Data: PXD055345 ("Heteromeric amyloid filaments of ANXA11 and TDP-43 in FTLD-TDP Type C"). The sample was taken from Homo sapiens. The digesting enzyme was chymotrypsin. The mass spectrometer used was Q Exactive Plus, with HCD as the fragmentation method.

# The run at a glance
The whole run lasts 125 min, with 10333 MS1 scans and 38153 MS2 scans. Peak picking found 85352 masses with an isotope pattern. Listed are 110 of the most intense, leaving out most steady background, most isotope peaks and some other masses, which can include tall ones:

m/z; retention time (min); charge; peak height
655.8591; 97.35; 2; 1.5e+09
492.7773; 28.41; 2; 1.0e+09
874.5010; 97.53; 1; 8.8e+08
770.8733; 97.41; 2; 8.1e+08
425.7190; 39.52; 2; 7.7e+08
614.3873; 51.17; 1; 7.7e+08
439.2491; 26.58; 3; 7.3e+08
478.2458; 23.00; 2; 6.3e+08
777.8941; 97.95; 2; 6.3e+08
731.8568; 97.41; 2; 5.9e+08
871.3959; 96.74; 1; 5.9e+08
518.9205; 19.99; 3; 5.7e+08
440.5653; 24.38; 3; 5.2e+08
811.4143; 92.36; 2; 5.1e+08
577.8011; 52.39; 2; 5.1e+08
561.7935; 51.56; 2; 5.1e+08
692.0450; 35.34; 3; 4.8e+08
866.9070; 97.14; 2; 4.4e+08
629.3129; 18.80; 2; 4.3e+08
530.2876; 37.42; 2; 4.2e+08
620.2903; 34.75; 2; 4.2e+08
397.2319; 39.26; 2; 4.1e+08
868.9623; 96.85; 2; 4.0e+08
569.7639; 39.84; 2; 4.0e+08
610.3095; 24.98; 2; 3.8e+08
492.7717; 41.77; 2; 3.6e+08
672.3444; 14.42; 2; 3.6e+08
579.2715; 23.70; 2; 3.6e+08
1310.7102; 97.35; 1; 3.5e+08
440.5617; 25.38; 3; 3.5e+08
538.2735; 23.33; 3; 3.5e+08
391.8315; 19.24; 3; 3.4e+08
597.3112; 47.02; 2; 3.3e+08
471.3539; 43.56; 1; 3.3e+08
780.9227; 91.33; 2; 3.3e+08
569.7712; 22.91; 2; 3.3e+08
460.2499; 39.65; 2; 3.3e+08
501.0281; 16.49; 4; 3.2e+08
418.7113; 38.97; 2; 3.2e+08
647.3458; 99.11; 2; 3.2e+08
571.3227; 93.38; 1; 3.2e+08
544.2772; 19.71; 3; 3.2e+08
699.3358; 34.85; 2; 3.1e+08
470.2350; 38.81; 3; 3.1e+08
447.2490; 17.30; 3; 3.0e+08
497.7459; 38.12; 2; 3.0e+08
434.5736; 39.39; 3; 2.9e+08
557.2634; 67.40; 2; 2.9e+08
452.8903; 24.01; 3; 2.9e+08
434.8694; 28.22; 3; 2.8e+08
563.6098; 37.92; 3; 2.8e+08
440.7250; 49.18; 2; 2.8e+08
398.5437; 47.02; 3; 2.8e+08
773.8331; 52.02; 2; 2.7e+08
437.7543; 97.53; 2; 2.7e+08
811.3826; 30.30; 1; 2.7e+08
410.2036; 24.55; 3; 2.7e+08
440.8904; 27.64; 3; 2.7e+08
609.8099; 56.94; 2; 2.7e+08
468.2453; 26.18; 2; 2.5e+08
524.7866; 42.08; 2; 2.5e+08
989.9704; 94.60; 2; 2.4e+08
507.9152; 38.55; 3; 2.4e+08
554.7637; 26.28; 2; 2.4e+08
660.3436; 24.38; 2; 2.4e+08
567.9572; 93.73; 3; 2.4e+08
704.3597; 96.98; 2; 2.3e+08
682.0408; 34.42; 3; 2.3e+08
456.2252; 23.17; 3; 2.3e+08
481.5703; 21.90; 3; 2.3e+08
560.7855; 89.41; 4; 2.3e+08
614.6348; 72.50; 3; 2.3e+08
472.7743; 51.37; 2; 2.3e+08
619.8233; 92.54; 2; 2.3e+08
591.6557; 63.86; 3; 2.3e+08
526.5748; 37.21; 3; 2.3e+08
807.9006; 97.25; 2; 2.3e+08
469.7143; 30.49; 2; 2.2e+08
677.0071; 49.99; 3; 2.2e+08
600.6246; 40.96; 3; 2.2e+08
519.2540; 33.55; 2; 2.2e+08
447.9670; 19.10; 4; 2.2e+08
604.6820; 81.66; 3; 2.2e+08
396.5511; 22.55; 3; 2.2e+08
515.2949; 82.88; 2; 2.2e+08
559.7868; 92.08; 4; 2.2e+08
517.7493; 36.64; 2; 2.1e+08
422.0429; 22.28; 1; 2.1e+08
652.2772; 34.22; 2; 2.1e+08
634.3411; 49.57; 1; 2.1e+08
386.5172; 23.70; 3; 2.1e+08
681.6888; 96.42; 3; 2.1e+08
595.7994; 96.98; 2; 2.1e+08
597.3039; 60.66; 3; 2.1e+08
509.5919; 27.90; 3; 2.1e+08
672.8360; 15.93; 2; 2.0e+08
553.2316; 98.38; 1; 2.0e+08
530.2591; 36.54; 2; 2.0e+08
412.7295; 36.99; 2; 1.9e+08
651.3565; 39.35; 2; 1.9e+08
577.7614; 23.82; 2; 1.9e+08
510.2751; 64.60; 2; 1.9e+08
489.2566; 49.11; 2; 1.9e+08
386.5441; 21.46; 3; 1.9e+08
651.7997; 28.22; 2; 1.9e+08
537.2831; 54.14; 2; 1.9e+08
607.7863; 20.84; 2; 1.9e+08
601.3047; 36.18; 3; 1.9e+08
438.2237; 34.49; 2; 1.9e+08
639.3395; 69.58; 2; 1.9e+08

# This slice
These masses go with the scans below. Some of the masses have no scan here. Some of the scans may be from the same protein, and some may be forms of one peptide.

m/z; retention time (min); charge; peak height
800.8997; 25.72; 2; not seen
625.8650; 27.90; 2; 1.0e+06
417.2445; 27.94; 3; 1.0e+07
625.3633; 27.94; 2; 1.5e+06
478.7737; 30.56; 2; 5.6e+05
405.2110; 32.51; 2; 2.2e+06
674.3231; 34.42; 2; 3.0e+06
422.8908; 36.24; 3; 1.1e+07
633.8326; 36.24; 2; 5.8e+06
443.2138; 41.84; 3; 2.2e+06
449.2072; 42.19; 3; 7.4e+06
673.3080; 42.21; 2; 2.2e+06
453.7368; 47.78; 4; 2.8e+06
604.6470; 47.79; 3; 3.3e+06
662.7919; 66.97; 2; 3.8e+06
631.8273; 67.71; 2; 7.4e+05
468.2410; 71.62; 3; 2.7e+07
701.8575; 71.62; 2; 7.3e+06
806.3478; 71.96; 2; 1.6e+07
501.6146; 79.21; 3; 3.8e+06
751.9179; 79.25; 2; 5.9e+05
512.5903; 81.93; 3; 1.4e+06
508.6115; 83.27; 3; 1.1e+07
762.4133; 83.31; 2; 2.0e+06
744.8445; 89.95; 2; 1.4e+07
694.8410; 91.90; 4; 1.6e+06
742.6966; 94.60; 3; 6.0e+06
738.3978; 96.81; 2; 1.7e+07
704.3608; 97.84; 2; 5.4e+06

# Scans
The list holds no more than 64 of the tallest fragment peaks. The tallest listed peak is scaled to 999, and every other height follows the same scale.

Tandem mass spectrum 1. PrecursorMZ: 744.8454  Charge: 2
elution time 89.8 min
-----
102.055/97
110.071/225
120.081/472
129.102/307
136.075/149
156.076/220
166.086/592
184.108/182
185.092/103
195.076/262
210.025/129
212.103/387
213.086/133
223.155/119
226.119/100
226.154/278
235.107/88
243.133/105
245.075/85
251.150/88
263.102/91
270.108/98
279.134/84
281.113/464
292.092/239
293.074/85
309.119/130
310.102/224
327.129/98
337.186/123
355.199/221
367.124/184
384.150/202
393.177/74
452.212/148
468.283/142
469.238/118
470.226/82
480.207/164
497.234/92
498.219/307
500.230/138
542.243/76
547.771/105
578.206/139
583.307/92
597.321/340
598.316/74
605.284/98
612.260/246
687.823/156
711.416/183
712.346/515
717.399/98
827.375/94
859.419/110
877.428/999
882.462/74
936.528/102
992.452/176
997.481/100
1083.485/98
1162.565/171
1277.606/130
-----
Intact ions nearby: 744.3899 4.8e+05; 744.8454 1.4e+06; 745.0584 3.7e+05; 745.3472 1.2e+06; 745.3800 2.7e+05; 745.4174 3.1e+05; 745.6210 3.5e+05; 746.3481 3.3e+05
Candidates, best first:
1) NPDGIDPKELEDF, high, 99%
Peaks accounted for:
mz,ion
102.06,imm(E)
120.08,imm(F)
166.09,y1
184.11,a2
185.09,internal-PD-CO
195.08,b2-NH3
212.10,b2
213.09,internal-PD
226.15,internal-PK
243.13,internal-EL
245.08,internal-ED
263.10,y2-H2O
270.11,internal-PDG
281.11,y2
309.12,b3-H2O
310.10,b3-NH3
327.13,b3
337.19,internal-PKE-H2O
355.20,internal-PKE
367.12,b4-NH3
384.15,b4
468.28,internal-PKEL
469.24,a5
470.23,internal-DPKE
480.21,b5-NH3
497.23,b5
498.22,internal-PDGID
597.32,internal-PKELE
612.26,b6
687.82,y12^2
712.35,internal-PKELED
859.42,y7-H2O
877.43,y7
992.45,y8
1162.57,y10

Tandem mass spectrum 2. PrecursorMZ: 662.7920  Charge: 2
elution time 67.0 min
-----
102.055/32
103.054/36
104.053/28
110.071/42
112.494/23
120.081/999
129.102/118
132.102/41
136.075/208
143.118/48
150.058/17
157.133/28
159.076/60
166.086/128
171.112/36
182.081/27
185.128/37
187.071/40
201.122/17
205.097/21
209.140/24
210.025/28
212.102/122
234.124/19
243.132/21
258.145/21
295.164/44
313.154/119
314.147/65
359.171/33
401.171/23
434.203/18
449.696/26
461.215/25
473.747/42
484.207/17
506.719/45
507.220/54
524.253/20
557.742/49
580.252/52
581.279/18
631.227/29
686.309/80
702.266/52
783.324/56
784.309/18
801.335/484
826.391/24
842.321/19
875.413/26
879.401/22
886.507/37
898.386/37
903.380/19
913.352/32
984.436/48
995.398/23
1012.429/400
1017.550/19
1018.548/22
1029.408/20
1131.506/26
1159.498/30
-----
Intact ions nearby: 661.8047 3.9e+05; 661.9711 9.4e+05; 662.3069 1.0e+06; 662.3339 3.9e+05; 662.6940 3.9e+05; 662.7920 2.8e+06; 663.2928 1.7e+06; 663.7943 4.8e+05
Candidates, best first:
1) VADREDDPNFF, high, 99%
Peaks accounted for:
mz,ion
102.06,imm(E)
120.08,imm(F)
143.12,a2
159.08,internal-AD-CO
166.09,y1
171.11,b2
187.07,internal-AD
212.10,internal-PN
258.15,a3
313.15,y2
359.17,internal-PNF
401.17,b7^2
449.70,b8^2
506.72,b9^2
507.22,y4-NH3
524.25,y4
580.25,b10^2
686.31,b6
783.32,b7-H2O
784.31,b7-NH3
801.34,b7
898.39,b8
984.44,a9
995.40,b9-NH3
1012.43,b9
1131.51,a10
1159.50,b10

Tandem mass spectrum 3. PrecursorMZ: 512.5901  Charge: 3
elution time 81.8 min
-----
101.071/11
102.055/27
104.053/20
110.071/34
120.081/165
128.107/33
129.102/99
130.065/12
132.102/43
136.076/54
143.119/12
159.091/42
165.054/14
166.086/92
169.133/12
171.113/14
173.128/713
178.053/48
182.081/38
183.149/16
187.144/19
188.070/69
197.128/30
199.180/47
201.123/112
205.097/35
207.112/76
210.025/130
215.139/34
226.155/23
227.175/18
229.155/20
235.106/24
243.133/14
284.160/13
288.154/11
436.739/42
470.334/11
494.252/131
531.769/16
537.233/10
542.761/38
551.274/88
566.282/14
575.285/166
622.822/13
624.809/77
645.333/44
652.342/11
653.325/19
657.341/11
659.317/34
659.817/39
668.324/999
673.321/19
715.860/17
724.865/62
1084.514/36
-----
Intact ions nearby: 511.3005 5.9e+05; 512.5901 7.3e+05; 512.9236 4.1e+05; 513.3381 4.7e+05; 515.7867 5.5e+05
Candidates, best first:
1) SLSFPIRRDDGSW, high, 99%
Peaks accounted for:
mz,ion
120.08,imm(F)
159.09,imm(W)
173.13,a2
201.12,b2
205.10,y1
207.11,internal-SF-CO
235.11,internal-SF
288.15,b3
542.76,y9-NH3^2
551.27,y9^2
622.82,b11^2
624.81,y10^2
659.32,y11-H2O^2
659.82,y11-NH3^2
668.32,y11^2
715.86,y12-H2O^2
724.87,y12^2
1084.51,y9-NH3

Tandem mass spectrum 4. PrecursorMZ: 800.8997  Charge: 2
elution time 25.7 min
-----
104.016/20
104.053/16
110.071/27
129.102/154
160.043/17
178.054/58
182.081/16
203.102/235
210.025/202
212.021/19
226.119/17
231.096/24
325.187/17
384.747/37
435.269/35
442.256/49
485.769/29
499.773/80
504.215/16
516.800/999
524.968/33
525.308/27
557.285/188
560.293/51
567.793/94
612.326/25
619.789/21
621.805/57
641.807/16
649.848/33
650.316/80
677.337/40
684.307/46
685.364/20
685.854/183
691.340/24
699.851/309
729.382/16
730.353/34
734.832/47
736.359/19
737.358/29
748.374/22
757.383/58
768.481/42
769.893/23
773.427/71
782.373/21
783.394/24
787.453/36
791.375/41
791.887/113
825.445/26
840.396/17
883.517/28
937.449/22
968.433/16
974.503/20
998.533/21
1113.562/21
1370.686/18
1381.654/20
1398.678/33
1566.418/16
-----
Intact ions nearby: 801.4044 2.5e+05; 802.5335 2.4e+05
Candidates, best first:
1) KRVRLDDDDEGVPS, high, 99%
Peaks accounted for:
mz,ion
203.10,y2
442.26,b7^2
499.77,b8^2
557.29,b9^2
621.81,b10^2
641.81,b11-NH3^2
650.32,b11^2
691.34,b12-NH3^2
699.85,b12^2
748.37,b13^2
768.48,b6
791.89,precursor-H2O^2
883.52,b7
998.53,b8
1113.56,b9
1381.65,b12-NH3

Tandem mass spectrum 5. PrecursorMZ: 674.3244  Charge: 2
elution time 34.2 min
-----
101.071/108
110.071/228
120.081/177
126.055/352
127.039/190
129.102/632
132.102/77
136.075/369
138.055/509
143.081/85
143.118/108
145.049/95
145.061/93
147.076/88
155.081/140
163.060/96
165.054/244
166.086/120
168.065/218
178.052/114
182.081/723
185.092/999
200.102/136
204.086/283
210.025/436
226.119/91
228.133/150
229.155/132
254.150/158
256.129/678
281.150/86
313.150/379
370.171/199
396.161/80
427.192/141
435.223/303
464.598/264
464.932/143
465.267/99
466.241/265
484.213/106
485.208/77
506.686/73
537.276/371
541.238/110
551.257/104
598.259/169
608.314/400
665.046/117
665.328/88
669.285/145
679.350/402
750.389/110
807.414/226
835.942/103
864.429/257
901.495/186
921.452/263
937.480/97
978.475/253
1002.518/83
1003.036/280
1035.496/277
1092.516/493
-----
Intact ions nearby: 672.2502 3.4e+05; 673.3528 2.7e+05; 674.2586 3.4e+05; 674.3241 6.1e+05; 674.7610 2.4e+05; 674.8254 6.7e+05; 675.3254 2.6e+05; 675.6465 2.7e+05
Candidates, best first:
1) [+42.0106]-AAAGGGGGGAAAAGRAY, high, 99%
Peaks accounted for:
mz,ion
136.08,imm(Y)
143.08,internal-AA
182.08,y1
185.09,b2
200.10,internal-AAG
228.13,a3
256.13,b3
313.15,b4
370.17,b5
427.19,b6
466.24,y4
484.21,b7
537.28,y5
541.24,b8
598.26,b9
608.31,y6
679.35,y7
750.39,y8
807.41,y9
864.43,y10
921.45,y11
978.48,y12
1035.50,y13
1092.52,y14

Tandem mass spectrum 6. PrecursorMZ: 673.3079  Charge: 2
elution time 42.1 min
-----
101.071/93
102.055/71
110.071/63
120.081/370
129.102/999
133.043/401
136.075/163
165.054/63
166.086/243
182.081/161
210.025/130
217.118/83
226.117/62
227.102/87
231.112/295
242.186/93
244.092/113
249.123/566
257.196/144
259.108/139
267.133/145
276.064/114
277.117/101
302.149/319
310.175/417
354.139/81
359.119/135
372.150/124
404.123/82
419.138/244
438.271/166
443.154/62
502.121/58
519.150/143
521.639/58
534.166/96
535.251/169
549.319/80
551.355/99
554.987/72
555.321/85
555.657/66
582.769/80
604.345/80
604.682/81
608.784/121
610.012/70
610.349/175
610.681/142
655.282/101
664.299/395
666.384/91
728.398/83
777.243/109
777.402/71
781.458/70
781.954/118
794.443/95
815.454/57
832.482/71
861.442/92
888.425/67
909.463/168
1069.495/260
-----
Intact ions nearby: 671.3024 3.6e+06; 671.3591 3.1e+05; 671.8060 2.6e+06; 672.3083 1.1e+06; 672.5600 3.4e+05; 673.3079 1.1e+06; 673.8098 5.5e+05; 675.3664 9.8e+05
Candidates, best first:
1) EFC[+57.0215]DQDLKKY, high, 99%
Peaks accounted for:
mz,ion
101.07,imm(Q)
102.06,a1
120.08,imm(F)
133.04,imm(C(cam))
136.08,imm(Y)
182.08,y1
242.19,internal-LK
244.09,internal-DQ
249.12,a2
257.20,internal-KK
259.11,b2-H2O
276.06,internal-C[+57.0215]D
277.12,b2
310.18,y2
359.12,internal-DQD
404.12,internal-C[+57.0215]DQ
419.14,b3-H2O
438.27,y3
519.15,internal-C[+57.0215]DQD
534.17,b4-H2O
535.25,y8^2
551.36,y4
582.77,b9^2
608.78,y9^2
664.30,precursor-H2O^2
666.38,y5
777.24,b6-H2O
794.44,y6
909.46,y7
1069.50,y8

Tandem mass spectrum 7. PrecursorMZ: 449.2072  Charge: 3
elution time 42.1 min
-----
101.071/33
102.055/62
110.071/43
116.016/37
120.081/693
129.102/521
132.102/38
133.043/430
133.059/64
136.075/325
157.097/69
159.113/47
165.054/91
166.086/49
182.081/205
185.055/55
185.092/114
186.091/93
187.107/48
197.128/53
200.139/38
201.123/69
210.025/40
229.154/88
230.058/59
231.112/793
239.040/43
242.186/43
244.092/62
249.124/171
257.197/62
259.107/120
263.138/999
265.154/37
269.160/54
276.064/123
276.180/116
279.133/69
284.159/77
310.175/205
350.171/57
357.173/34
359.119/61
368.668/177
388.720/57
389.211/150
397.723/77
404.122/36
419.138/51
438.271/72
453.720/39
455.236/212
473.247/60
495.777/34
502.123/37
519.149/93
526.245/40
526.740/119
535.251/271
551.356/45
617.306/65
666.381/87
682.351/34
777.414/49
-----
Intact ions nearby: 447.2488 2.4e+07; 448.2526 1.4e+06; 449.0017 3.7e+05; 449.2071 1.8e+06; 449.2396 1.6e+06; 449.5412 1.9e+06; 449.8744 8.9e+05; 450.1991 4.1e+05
The same neutral mass as scan 6, in a different charge state and at about the same time. Shared peaks include that scan's y1, y2, y3, y4, y5 and y8^2.
Candidates, best first:
1) EFC[+57.0215]DQDLKKY, high, 99%
Peaks accounted for:
mz,ion
101.07,imm(Q)
102.06,a1
120.08,imm(F)
133.04,imm(C(cam))
136.08,imm(Y)
182.08,y1
249.12,a2
259.11,b2-H2O
276.18,y4^2
310.18,y2
357.17,internal-QDL
359.12,internal-DQD
388.72,y6-H2O^2
389.21,y6-NH3^2
397.72,y6^2
404.12,internal-C[+57.0215]DQ
419.14,b3-H2O
438.27,y3
455.24,y7^2
519.15,internal-C[+57.0215]DQD
526.25,y8-H2O^2
526.74,y8-NH3^2
535.25,y8^2
551.36,y4
666.38,y5
777.41,y6-NH3

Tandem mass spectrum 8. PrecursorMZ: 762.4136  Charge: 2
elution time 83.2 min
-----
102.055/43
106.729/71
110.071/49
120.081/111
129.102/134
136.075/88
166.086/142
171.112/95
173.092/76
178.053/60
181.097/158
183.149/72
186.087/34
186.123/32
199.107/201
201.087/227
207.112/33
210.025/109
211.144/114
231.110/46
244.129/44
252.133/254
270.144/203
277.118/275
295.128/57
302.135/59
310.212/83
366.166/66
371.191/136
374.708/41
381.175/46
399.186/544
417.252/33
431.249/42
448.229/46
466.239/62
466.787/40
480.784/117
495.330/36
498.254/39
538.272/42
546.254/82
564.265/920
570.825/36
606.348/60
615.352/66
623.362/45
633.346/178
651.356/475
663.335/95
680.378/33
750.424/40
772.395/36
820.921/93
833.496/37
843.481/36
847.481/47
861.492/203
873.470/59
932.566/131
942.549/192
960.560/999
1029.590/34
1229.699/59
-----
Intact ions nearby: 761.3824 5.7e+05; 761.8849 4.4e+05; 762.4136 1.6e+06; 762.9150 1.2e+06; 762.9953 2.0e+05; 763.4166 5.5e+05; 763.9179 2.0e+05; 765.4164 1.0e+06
Candidates, best first:
1) GKHGGTIPIVPTAEF, high, 99%
Peaks accounted for:
mz,ion
102.06,imm(E)
110.07,imm(H)
120.08,imm(F)
166.09,y1
171.11,internal-PT-CO
173.09,internal-TA
181.10,internal-PT-H2O
183.15,internal-IP-CO
186.12,b2
199.11,internal-PT
201.09,internal-AE
211.14,internal-IP
252.13,internal-PTA-H2O
270.14,internal-PTA
277.12,y2-H2O
295.13,y2
302.14,internal-TAE
310.21,internal-PIV
366.17,y3
374.71,b8^2
399.19,internal-PTAE
431.25,b9^2
480.78,b10^2
538.27,b6
546.25,y5-H2O
564.27,y5
570.83,b12-H2O^2
606.35,b13-H2O^2
615.35,b13^2
623.36,a7
633.35,b7-H2O
651.36,b7
663.34,y6
833.50,a9
843.48,b9-H2O
861.49,b9
873.47,y8
932.57,a10
942.55,b10-H2O
960.56,b10
1229.70,b13

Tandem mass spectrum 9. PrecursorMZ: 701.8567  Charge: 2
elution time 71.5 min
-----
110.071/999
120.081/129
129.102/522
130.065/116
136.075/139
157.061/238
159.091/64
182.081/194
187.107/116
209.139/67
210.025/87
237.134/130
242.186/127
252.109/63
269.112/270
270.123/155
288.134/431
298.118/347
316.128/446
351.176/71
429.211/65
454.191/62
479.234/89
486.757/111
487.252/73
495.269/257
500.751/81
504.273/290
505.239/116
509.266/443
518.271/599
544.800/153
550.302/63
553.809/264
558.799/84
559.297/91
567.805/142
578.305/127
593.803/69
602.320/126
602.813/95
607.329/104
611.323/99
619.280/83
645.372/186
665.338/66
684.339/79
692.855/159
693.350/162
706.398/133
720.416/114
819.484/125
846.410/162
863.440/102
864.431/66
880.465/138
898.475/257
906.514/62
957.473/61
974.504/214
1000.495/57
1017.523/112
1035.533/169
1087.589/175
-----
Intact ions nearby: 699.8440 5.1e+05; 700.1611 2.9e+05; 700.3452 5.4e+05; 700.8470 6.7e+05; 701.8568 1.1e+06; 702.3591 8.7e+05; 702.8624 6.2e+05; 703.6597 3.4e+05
Candidates, best first:
1) EWLKNLNHVSY, high, 99%
Peaks accounted for:
mz,ion
110.07,imm(H)
136.08,imm(Y)
159.09,imm(W)
182.08,y1
187.11,internal-VS
209.14,internal-HV-CO
237.13,internal-HV
242.19,internal-LK
252.11,internal-NH
269.11,y2
288.13,a2
298.12,b2-H2O
316.13,b2
351.18,internal-NHV
429.21,b3
479.23,internal-NLNH
505.24,y4
509.27,b8-H2O^2
518.27,b8^2
558.80,b9-H2O^2
559.30,b9-NH3^2
567.81,b9^2
602.32,b10-H2O^2
602.81,b10-NH3^2
611.32,b10^2
619.28,y5
692.86,precursor-H2O^2
693.35,precursor-NH3^2
846.41,y7
880.47,b7-H2O
898.48,b7
957.47,y8-NH3
974.50,y8
1017.52,b8-H2O
1035.53,b8
1087.59,y9

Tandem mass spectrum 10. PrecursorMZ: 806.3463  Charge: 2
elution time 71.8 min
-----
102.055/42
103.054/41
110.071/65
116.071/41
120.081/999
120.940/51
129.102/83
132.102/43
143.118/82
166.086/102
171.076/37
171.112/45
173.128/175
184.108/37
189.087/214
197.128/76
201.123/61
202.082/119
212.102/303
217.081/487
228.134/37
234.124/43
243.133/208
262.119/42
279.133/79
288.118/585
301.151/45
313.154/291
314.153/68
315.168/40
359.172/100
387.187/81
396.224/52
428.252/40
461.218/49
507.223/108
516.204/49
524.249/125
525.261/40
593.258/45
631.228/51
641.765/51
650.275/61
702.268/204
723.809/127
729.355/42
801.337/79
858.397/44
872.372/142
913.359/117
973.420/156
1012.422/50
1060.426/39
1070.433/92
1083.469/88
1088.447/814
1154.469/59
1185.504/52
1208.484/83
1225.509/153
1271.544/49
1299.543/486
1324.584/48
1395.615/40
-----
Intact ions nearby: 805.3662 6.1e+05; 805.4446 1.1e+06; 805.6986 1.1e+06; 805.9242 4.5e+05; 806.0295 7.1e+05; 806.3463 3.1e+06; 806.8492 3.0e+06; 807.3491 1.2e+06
Relative to scan 2, the neutral mass is about 287.11 Da heavier. Recurring here: scan 2's y1, y2 and y4. Shifted by that mass, divided by the ion's charge: scan 2's b6 to 973.42 (b9 here), b7 to 1088.45 (b10 here), b8 to 1185.50 (b11 here), b8^2 to 593.26 (b11^2 here), b9 to 1299.54 (b12 here).
Candidates, best first:
1) SEAVADREDDPNFF, high, 99%
Peaks accounted for:
mz,ion
102.06,imm(E)
120.08,imm(F)
143.12,internal-AV-CO
166.09,y1
171.11,internal-AV
184.11,internal-PN-CO
189.09,a2
212.10,internal-PN
217.08,b2
234.12,internal-NF-CO
262.12,internal-NF
288.12,b3
313.15,y2
359.17,internal-PNF
387.19,b4
507.22,y4-NH3
516.20,internal-DRED
524.25,y4
593.26,b11^2
641.77,b12-NH3^2
650.28,b12^2
723.81,b13^2
729.36,b7
858.40,b8
973.42,b9
1070.43,b10-H2O
1088.45,b10
1154.47,y9
1185.50,b11
1208.48,y10-NH3
1225.51,y10
1271.54,a12
1299.54,b12
1324.58,y11
1395.62,y12

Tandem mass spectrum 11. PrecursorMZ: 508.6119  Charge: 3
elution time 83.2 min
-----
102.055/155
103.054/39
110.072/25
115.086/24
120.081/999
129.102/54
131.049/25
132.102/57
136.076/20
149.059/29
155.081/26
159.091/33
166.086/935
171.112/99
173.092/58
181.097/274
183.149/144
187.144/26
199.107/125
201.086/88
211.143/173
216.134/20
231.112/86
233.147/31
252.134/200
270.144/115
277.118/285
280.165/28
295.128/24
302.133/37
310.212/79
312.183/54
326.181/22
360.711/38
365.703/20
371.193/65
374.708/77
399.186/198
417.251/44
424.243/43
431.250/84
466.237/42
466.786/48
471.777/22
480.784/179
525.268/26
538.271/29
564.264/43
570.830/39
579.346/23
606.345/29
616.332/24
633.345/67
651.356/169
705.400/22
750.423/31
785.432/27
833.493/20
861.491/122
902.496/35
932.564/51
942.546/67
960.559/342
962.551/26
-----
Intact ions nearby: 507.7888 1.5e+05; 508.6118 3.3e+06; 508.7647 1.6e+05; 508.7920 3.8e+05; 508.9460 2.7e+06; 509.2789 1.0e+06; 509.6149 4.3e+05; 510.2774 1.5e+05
The same neutral mass as scan 8, in a different charge state and at about the same time. Shared peaks include scan 8's b8^2, b9, b9^2, b10, b10^2, y1, y2 and y5.
Candidates, best first:
1) GKHGGTIPIVPTAEF, high, 99%
Peaks accounted for:
mz,ion
102.06,imm(E)
110.07,imm(H)
120.08,imm(F)
155.08,internal-TA-H2O
166.09,y1
171.11,internal-PT-CO
173.09,internal-TA
181.10,internal-PT-H2O
183.15,internal-IP-CO
199.11,internal-PT
201.09,internal-AE
211.14,internal-IP
252.13,internal-PTA-H2O
270.14,internal-PTA
277.12,y2-H2O
295.13,y2
302.13,internal-TAE
310.21,internal-PIV
326.18,b7^2
365.70,b8-H2O^2
374.71,b8^2
399.19,internal-PTAE
431.25,b9^2
471.78,b10-H2O^2
480.78,b10^2
538.27,b6
564.26,y5
570.83,b12-H2O^2
579.35,internal-PIVPTA
606.35,b13-H2O^2
633.35,b7-H2O
651.36,b7
833.49,a9
861.49,b9
932.56,a10
942.55,b10-H2O
960.56,b10

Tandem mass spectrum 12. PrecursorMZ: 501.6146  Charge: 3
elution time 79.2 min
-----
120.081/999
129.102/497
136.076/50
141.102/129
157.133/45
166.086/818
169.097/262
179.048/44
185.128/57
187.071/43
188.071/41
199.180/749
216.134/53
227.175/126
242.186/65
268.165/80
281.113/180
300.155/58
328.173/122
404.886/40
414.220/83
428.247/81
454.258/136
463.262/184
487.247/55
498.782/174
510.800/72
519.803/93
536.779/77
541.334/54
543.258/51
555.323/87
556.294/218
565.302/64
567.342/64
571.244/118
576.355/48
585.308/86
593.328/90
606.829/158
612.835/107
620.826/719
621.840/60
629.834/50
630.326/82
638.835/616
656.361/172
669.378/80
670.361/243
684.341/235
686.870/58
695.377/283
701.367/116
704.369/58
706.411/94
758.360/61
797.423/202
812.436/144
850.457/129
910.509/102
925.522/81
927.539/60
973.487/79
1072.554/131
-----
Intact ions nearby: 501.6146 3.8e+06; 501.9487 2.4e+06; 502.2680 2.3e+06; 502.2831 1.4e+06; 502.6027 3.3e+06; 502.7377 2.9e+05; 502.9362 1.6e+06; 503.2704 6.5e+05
Candidates, best first:
1) LINRNGELKLADF, high, 99%
Peaks accounted for:
mz,ion
120.08,imm(F)
157.13,internal-LA-CO
166.09,y1
185.13,internal-LA
187.07,internal-GE
199.18,a2
227.18,b2
242.19,internal-LK
281.11,y2
300.16,internal-GEL
328.17,internal-RNG
428.25,internal-GELK
510.80,b9-H2O^2
519.80,b9^2
567.34,b10-H2O^2
593.33,y5
629.83,y11-H2O^2
630.33,y11-NH3^2
638.84,y11^2
669.38,b12^2
686.87,y12-NH3^2
695.38,y12^2
706.41,y6
797.42,b7
910.51,b8

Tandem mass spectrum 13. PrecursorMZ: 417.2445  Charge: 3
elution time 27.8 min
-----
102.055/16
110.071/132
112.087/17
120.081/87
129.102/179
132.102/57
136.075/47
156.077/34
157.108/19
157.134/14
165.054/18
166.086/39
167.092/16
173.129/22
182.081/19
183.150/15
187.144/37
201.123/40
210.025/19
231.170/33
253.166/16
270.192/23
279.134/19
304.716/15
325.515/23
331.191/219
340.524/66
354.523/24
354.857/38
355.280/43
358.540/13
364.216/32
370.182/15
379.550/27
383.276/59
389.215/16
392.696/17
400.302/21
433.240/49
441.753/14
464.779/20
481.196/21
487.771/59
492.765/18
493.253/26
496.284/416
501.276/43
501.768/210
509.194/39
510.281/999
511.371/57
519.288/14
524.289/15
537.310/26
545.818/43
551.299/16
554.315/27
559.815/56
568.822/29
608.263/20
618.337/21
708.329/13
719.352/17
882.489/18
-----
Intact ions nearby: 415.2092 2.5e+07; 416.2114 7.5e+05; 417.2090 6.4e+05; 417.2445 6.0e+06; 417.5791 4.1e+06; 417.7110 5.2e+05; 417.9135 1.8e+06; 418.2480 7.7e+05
Candidates, best first:
1) RIIKPC[+57.0215]NHVL, high, 99%
Peaks accounted for:
mz,ion
110.07,imm(H)
112.09,imm(R-NH3)
132.10,y1
231.17,y2
253.17,b2-NH3
270.19,b2
304.72,b5^2
355.28,a3
370.18,y6^2
383.28,b3
433.24,b7-NH3^2
441.75,b7^2
501.28,b8-H2O^2
501.77,b8-NH3^2
509.19,internal-PC[+57.0215]NH
510.28,b8^2
511.37,b4
551.30,b9-NH3^2
559.82,b9^2
608.26,internal-PC[+57.0215]NHV
882.49,b7

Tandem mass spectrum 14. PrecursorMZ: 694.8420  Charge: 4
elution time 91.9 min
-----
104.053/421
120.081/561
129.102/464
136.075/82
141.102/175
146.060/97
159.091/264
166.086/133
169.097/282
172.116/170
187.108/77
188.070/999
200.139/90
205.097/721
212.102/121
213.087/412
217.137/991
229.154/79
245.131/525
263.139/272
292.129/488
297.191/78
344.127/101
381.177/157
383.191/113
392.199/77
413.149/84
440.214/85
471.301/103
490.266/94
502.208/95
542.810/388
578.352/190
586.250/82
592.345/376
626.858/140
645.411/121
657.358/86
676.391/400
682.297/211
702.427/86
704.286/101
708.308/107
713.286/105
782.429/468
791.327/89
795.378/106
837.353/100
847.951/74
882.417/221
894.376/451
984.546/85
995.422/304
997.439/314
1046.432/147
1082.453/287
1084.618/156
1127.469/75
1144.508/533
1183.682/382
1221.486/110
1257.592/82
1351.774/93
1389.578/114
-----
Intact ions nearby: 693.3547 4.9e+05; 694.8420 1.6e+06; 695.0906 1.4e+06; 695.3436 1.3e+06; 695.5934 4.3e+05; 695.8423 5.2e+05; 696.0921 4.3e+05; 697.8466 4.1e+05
Candidates, best first:
1) AKKGFIGPGIDVPAPDMSTGEREMSW, high, 99%
Peaks accounted for:
mz,ion
104.05,imm(M)
120.08,imm(F)
141.10,internal-PA-CO
159.09,imm(W)
169.10,internal-PA
200.14,b2
205.10,y1
212.10,internal-GPG
213.09,internal-PD
292.13,y2
344.13,internal-PDM
381.18,internal-PAPD
383.19,internal-PGID
542.81,b11^2
592.35,b12^2
645.41,b6
676.39,b14^2
702.43,b7
704.29,y12-H2O^2
708.31,y5
713.29,y12^2
782.43,b16^2
837.35,y6
847.95,b17^2
894.38,y7
995.42,y8
1082.45,y9
1084.62,b11
1183.68,b12
1351.77,b14

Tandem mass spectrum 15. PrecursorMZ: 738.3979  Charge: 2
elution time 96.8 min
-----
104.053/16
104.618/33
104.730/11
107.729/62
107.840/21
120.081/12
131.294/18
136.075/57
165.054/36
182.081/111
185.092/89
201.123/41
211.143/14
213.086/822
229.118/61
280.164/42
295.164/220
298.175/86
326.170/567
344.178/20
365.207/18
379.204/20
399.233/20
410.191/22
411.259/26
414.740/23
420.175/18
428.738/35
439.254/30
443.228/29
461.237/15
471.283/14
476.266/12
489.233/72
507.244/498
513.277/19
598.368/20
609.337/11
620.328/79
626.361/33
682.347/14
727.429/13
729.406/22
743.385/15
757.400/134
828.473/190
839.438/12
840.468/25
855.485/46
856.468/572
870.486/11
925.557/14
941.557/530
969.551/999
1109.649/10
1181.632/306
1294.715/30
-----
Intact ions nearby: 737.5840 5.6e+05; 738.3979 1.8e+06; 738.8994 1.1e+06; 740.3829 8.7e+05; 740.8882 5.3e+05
Candidates, best first:
1) LERNIMVIPDLY, high, 99%
Peaks accounted for:
mz,ion
104.05,imm(M)
136.08,imm(Y)
182.08,y1
185.09,internal-PD-CO
201.12,internal-DL-CO
211.14,internal-IP
213.09,internal-PD
229.12,internal-DL
295.16,y2
326.17,internal-IPD
379.20,b6^2
399.23,b3
410.19,y3
428.74,b7^2
439.25,internal-IPDL
489.23,y4-H2O
507.24,y4
513.28,b4
598.37,a5
609.34,b5-NH3
620.33,y5
626.36,b5
729.41,a6
757.40,b6
828.47,a7
839.44,b7-NH3
856.47,b7
941.56,a8
969.55,b8
1181.63,b10
1294.72,b11

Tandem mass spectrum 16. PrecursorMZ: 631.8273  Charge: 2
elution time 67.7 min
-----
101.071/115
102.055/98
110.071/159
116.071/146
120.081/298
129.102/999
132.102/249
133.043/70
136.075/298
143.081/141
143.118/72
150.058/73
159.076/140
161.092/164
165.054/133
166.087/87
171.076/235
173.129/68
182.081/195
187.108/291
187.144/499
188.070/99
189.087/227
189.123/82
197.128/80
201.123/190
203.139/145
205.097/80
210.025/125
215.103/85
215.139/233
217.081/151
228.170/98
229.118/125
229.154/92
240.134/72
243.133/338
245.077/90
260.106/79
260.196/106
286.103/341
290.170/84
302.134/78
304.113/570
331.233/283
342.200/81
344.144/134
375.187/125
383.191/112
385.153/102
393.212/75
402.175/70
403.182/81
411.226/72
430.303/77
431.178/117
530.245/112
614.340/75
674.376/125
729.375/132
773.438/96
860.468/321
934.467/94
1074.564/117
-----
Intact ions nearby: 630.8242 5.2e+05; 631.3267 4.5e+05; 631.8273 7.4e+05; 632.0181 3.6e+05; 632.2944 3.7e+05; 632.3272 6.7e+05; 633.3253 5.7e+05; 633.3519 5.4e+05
Candidates, best first:
1) STDVSVDEVKAL, high, 99%
Peaks accounted for:
mz,ion
102.06,imm(E)
132.10,y1
161.09,a2
171.08,b2-H2O
189.09,b2
203.14,y2
286.10,b3-H2O
302.13,internal-DVS
304.11,b3
331.23,y3
344.14,internal-VDE
375.19,a4
403.18,b4
430.30,y4
431.18,internal-SVDE
674.38,y6
773.44,y7
860.47,y8
1074.56,y10

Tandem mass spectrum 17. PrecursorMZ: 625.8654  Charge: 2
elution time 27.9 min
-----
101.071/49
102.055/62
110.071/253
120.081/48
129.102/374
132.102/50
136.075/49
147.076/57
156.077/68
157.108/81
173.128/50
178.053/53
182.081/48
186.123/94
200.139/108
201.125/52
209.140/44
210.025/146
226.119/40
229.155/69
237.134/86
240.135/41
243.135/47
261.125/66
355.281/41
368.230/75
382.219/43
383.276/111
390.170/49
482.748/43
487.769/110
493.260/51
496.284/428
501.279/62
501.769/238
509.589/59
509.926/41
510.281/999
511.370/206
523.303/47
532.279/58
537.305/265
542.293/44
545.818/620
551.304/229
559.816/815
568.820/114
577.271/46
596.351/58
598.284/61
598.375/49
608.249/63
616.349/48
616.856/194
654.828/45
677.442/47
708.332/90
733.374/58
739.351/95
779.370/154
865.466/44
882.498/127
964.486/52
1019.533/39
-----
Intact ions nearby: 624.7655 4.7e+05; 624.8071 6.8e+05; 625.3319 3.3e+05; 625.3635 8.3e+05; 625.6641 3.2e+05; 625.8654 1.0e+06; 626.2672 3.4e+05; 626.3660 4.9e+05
Candidates, best first:
1) RIIKPC[+57.0215]NHVL at M+1, high, 99%
Peaks accounted for:
mz,ion
110.07,imm(H)
132.10,y1
209.14,internal-HV-CO
237.13,internal-HV
355.28,a3
368.23,y3
383.28,b3
501.28,b8-H2O^2
501.77,b8-NH3^2
510.28,b8^2
511.37,b4
551.30,b9-NH3^2
559.82,b9^2
616.86,precursor-NH3^2
739.35,y6
865.47,b7-NH3
882.50,b7

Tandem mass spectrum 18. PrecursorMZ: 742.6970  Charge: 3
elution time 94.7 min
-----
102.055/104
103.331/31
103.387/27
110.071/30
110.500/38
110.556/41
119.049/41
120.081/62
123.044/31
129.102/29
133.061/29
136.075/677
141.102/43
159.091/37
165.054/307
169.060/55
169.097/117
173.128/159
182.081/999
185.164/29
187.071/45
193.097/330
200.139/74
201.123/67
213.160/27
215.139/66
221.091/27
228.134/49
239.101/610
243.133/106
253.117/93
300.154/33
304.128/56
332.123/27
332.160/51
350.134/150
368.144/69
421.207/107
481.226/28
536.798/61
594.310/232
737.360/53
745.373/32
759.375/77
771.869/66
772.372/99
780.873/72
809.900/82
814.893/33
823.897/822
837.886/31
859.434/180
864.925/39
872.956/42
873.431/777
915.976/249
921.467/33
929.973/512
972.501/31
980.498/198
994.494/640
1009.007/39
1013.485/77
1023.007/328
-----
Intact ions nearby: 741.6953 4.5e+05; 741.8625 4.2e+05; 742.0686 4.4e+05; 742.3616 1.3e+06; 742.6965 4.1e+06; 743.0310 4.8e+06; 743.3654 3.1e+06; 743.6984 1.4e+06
Candidates, best first:
1) SLSFPIRRDDGSWEVIEGY, high, 98%
Peaks accounted for:
mz,ion
102.06,imm(E)
120.08,imm(F)
136.08,imm(Y)
159.09,imm(W)
169.06,internal-EG-H2O
173.13,a2
182.08,y1
185.16,internal-VI-CO
187.07,internal-EG
201.12,b2
213.16,internal-VI
215.14,internal-IE-CO
221.09,y2-H2O
239.10,y2
243.13,internal-IE
300.15,internal-IEG
332.16,internal-SFP
350.13,y3-H2O
368.14,y3
481.23,y4
536.80,b9^2
594.31,b10^2
759.38,b13^2
814.89,b14-H2O^2
823.90,b14^2
864.93,b15-NH3^2
873.43,b15^2
921.47,b16-NH3^2
929.97,b16^2
994.49,b17^2
1013.49,y17^2
1023.01,b18^2

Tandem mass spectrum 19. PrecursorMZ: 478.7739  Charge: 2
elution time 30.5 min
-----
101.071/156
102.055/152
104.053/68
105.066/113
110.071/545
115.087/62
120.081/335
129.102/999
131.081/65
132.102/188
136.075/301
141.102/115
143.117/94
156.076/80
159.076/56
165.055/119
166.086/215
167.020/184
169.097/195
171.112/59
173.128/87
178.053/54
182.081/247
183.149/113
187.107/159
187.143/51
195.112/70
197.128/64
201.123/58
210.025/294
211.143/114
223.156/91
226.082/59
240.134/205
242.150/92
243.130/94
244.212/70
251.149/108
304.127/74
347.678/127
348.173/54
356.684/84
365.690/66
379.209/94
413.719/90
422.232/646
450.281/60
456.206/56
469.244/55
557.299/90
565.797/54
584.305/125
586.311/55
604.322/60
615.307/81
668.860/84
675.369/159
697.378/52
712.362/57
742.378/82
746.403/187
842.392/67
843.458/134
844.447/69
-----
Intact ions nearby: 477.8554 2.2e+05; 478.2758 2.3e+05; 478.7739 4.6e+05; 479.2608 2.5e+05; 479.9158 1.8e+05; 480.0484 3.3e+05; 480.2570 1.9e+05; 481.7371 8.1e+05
Candidates, best first:
1) IPAASEKQL, high, 99%
Peaks accounted for:
mz,ion
101.07,imm(Q)
102.06,imm(E)
132.10,y1
183.15,a2
211.14,b2
240.13,internal-PAA
242.15,y2-H2O
243.13,y2-NH3
413.72,y8-NH3^2
422.23,y8^2
456.21,internal-PAASE
584.31,internal-PAASEK
586.31,y5-H2O
604.32,y5
675.37,y6
697.38,b7
746.40,y7
843.46,y8

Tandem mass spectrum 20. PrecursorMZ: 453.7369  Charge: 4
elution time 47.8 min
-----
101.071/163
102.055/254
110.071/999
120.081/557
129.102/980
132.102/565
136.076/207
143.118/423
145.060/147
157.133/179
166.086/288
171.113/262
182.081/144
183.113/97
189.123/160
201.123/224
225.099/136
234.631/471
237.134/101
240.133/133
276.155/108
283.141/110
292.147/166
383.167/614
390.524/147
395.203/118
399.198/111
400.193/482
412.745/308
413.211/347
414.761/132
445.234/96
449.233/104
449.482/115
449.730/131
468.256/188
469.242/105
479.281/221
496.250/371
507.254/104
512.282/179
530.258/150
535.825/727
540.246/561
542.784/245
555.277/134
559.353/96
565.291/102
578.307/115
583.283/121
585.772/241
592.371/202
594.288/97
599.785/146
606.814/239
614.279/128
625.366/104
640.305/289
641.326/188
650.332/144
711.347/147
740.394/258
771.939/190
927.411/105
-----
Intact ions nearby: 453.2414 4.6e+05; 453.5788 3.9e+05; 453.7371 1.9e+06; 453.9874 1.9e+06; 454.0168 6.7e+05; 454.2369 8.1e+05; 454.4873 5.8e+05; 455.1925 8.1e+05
Candidates, best first:
1) QDRISGASEKDIVHSGL, high, 99%
Peaks accounted for:
mz,ion
101.07,a1
102.06,imm(E)
110.07,imm(H)
132.10,y1
145.06,internal-SG
171.11,y2-H2O
183.11,internal-IS-H2O
189.12,y2
201.12,internal-IS
225.10,internal-HS
237.13,internal-VH
276.16,y3
292.15,b5-NH3^2
383.17,b3-NH3
395.20,y4-H2O
399.20,b8-H2O^2
400.19,b3
413.21,y4
449.23,precursor-H2O^4
449.48,precursor-NH3^4
449.73,precursor-NH3^4+i
496.25,b4-NH3
512.28,y5
542.78,y10^2
578.31,y11^2
583.28,b5-NH3
585.77,b11-NH3^2
594.29,b11^2
606.81,y12^2
625.37,y6
640.31,b6-NH3
641.33,y13-H2O^2
650.33,y13^2
711.35,b7-NH3
740.39,y7
927.41,b9-NH3

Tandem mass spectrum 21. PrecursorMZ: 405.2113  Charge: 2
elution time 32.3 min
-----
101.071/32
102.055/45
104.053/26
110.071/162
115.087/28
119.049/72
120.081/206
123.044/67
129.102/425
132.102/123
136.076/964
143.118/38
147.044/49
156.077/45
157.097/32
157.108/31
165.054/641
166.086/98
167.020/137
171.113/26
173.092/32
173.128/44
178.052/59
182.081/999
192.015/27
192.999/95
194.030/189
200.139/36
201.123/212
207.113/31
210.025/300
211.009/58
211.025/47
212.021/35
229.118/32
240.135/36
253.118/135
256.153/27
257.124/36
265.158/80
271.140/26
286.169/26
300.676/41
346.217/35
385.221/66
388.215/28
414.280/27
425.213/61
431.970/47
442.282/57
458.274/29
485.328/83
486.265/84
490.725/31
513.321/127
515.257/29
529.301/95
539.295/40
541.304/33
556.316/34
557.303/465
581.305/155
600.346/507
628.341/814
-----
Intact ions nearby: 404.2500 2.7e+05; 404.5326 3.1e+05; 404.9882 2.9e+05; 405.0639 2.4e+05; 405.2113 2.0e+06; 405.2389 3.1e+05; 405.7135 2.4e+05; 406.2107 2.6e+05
Candidates, best first:
1) DLRTAAY, fairly high, 90%
Peaks accounted for:
mz,ion
136.08,imm(Y)
173.09,internal-TA
182.08,y1
201.12,a2
229.12,b2
253.12,y2
385.22,b3
458.27,a4
486.27,b4
539.30,b5-H2O
557.30,b5
581.31,y5
600.35,a6
628.34,b6

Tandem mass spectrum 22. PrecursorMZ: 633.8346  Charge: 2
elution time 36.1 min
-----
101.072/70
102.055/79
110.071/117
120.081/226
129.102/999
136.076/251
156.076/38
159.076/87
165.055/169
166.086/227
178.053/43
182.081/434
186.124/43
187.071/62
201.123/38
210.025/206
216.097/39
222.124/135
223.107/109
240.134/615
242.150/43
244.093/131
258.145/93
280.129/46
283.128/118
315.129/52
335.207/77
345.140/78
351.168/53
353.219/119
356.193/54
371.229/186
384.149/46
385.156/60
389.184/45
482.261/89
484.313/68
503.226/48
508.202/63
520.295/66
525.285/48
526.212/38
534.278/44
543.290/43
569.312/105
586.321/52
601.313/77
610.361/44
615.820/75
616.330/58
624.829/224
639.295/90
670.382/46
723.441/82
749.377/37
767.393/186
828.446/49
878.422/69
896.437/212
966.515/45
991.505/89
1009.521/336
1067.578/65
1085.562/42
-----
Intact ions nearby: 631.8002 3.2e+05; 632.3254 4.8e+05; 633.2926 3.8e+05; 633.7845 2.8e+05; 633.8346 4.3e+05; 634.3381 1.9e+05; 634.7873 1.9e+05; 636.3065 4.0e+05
Candidates, best first:
1) EKLEKIGEGTY, high, 99%
Peaks accounted for:
mz,ion
102.06,a1
136.08,imm(Y)
159.08,internal-GT
182.08,y1
187.07,internal-GE
240.13,b2-H2O
244.09,internal-GEG
258.15,b2
283.13,y2
345.14,internal-GEGT
353.22,b3-H2O
371.23,b3
482.26,b4-H2O
484.31,internal-LEKI
508.20,y5-H2O
526.21,y5
543.29,b10^2
569.31,y10^2
610.36,b5-H2O
624.83,precursor-H2O^2
639.30,y6
723.44,b6-H2O
749.38,y7-H2O
767.39,y7
878.42,y8-H2O
896.44,y8
966.52,b9-H2O
991.51,y9-H2O
1009.52,y9
1067.58,b10-H2O

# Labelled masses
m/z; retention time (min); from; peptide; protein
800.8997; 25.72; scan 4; KRVRLDDDDEGVPS; CDK5
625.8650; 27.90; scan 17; RIIKPC[+57.0215]NHVL at M+1; GLUD1 (or a close relative)
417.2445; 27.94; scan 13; RIIKPC[+57.0215]NHVL; GLUD1 (or a close relative)
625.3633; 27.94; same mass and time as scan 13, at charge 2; RIIKPC[+57.0215]NHVL; GLUD1 (or a close relative)
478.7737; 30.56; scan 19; IPAASEKQL; GLUD1
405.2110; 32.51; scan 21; DLRTAAY; GLUD1 (or a close relative)
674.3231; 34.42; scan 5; [+42.0106]-AAAGGGGGGAAAAGRAY; RAB21
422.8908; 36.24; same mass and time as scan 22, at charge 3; EKLEKIGEGTY; CDK5
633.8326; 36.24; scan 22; EKLEKIGEGTY; CDK5
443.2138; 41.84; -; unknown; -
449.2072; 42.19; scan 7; EFC[+57.0215]DQDLKKY; CDK5
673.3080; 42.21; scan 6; EFC[+57.0215]DQDLKKY; CDK5
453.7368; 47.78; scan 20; QDRISGASEKDIVHSGL; GLUD1
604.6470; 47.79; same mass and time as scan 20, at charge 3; QDRISGASEKDIVHSGL; GLUD1
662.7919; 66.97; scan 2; VADREDDPNFF; GLUD1 (or a close relative)
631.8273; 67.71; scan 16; STDVSVDEVKAL; GLUD1 (or a close relative)
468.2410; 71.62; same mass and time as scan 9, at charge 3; EWLKNLNHVSY; GLUD1 (or a close relative)
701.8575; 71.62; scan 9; EWLKNLNHVSY; GLUD1 (or a close relative)
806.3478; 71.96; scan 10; SEAVADREDDPNFF; GLUD1
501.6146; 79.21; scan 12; LINRNGELKLADF; CDK5
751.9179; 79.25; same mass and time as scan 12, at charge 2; LINRNGELKLADF; CDK5
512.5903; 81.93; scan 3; SLSFPIRRDDGSW; GLUD1 (or a close relative)
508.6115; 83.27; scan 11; GKHGGTIPIVPTAEF; GLUD1 (or a close relative)
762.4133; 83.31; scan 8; GKHGGTIPIVPTAEF; GLUD1 (or a close relative)
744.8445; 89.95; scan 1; NPDGIDPKELEDF; GLUD1 (or a close relative)
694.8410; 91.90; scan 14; AKKGFIGPGIDVPAPDMSTGEREMSW; GLUD1
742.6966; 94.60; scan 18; SLSFPIRRDDGSWEVIEGY; GLUD1 (or a close relative)
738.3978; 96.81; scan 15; LERNIMVIPDLY; GLUD1
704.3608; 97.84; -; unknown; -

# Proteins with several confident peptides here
- Scans 1, 2, 3, 8, 9, 10, 11, 13, 14, 15, 16, 17, 18, 19, 20 and 21: 14 peptides of Glutamate dehydrogenase 1, mitochondrial (GLUD1, P00367). These scans cover residues 54-67, 107-135, 153-164, 210-235, 339-351, 380-388, 418-429, 441-451, 479-510 and 533-539 of its 558 residues. 9 of the peptides could also come from a close relative.
- Scans 4, 6, 7, 12 and 22: 4 peptides of Cyclin-dependent kinase 5 (CDK5, Q00535). These scans cover residues 5-15, 33-46, 81-90 and 133-145 of its 292 residues.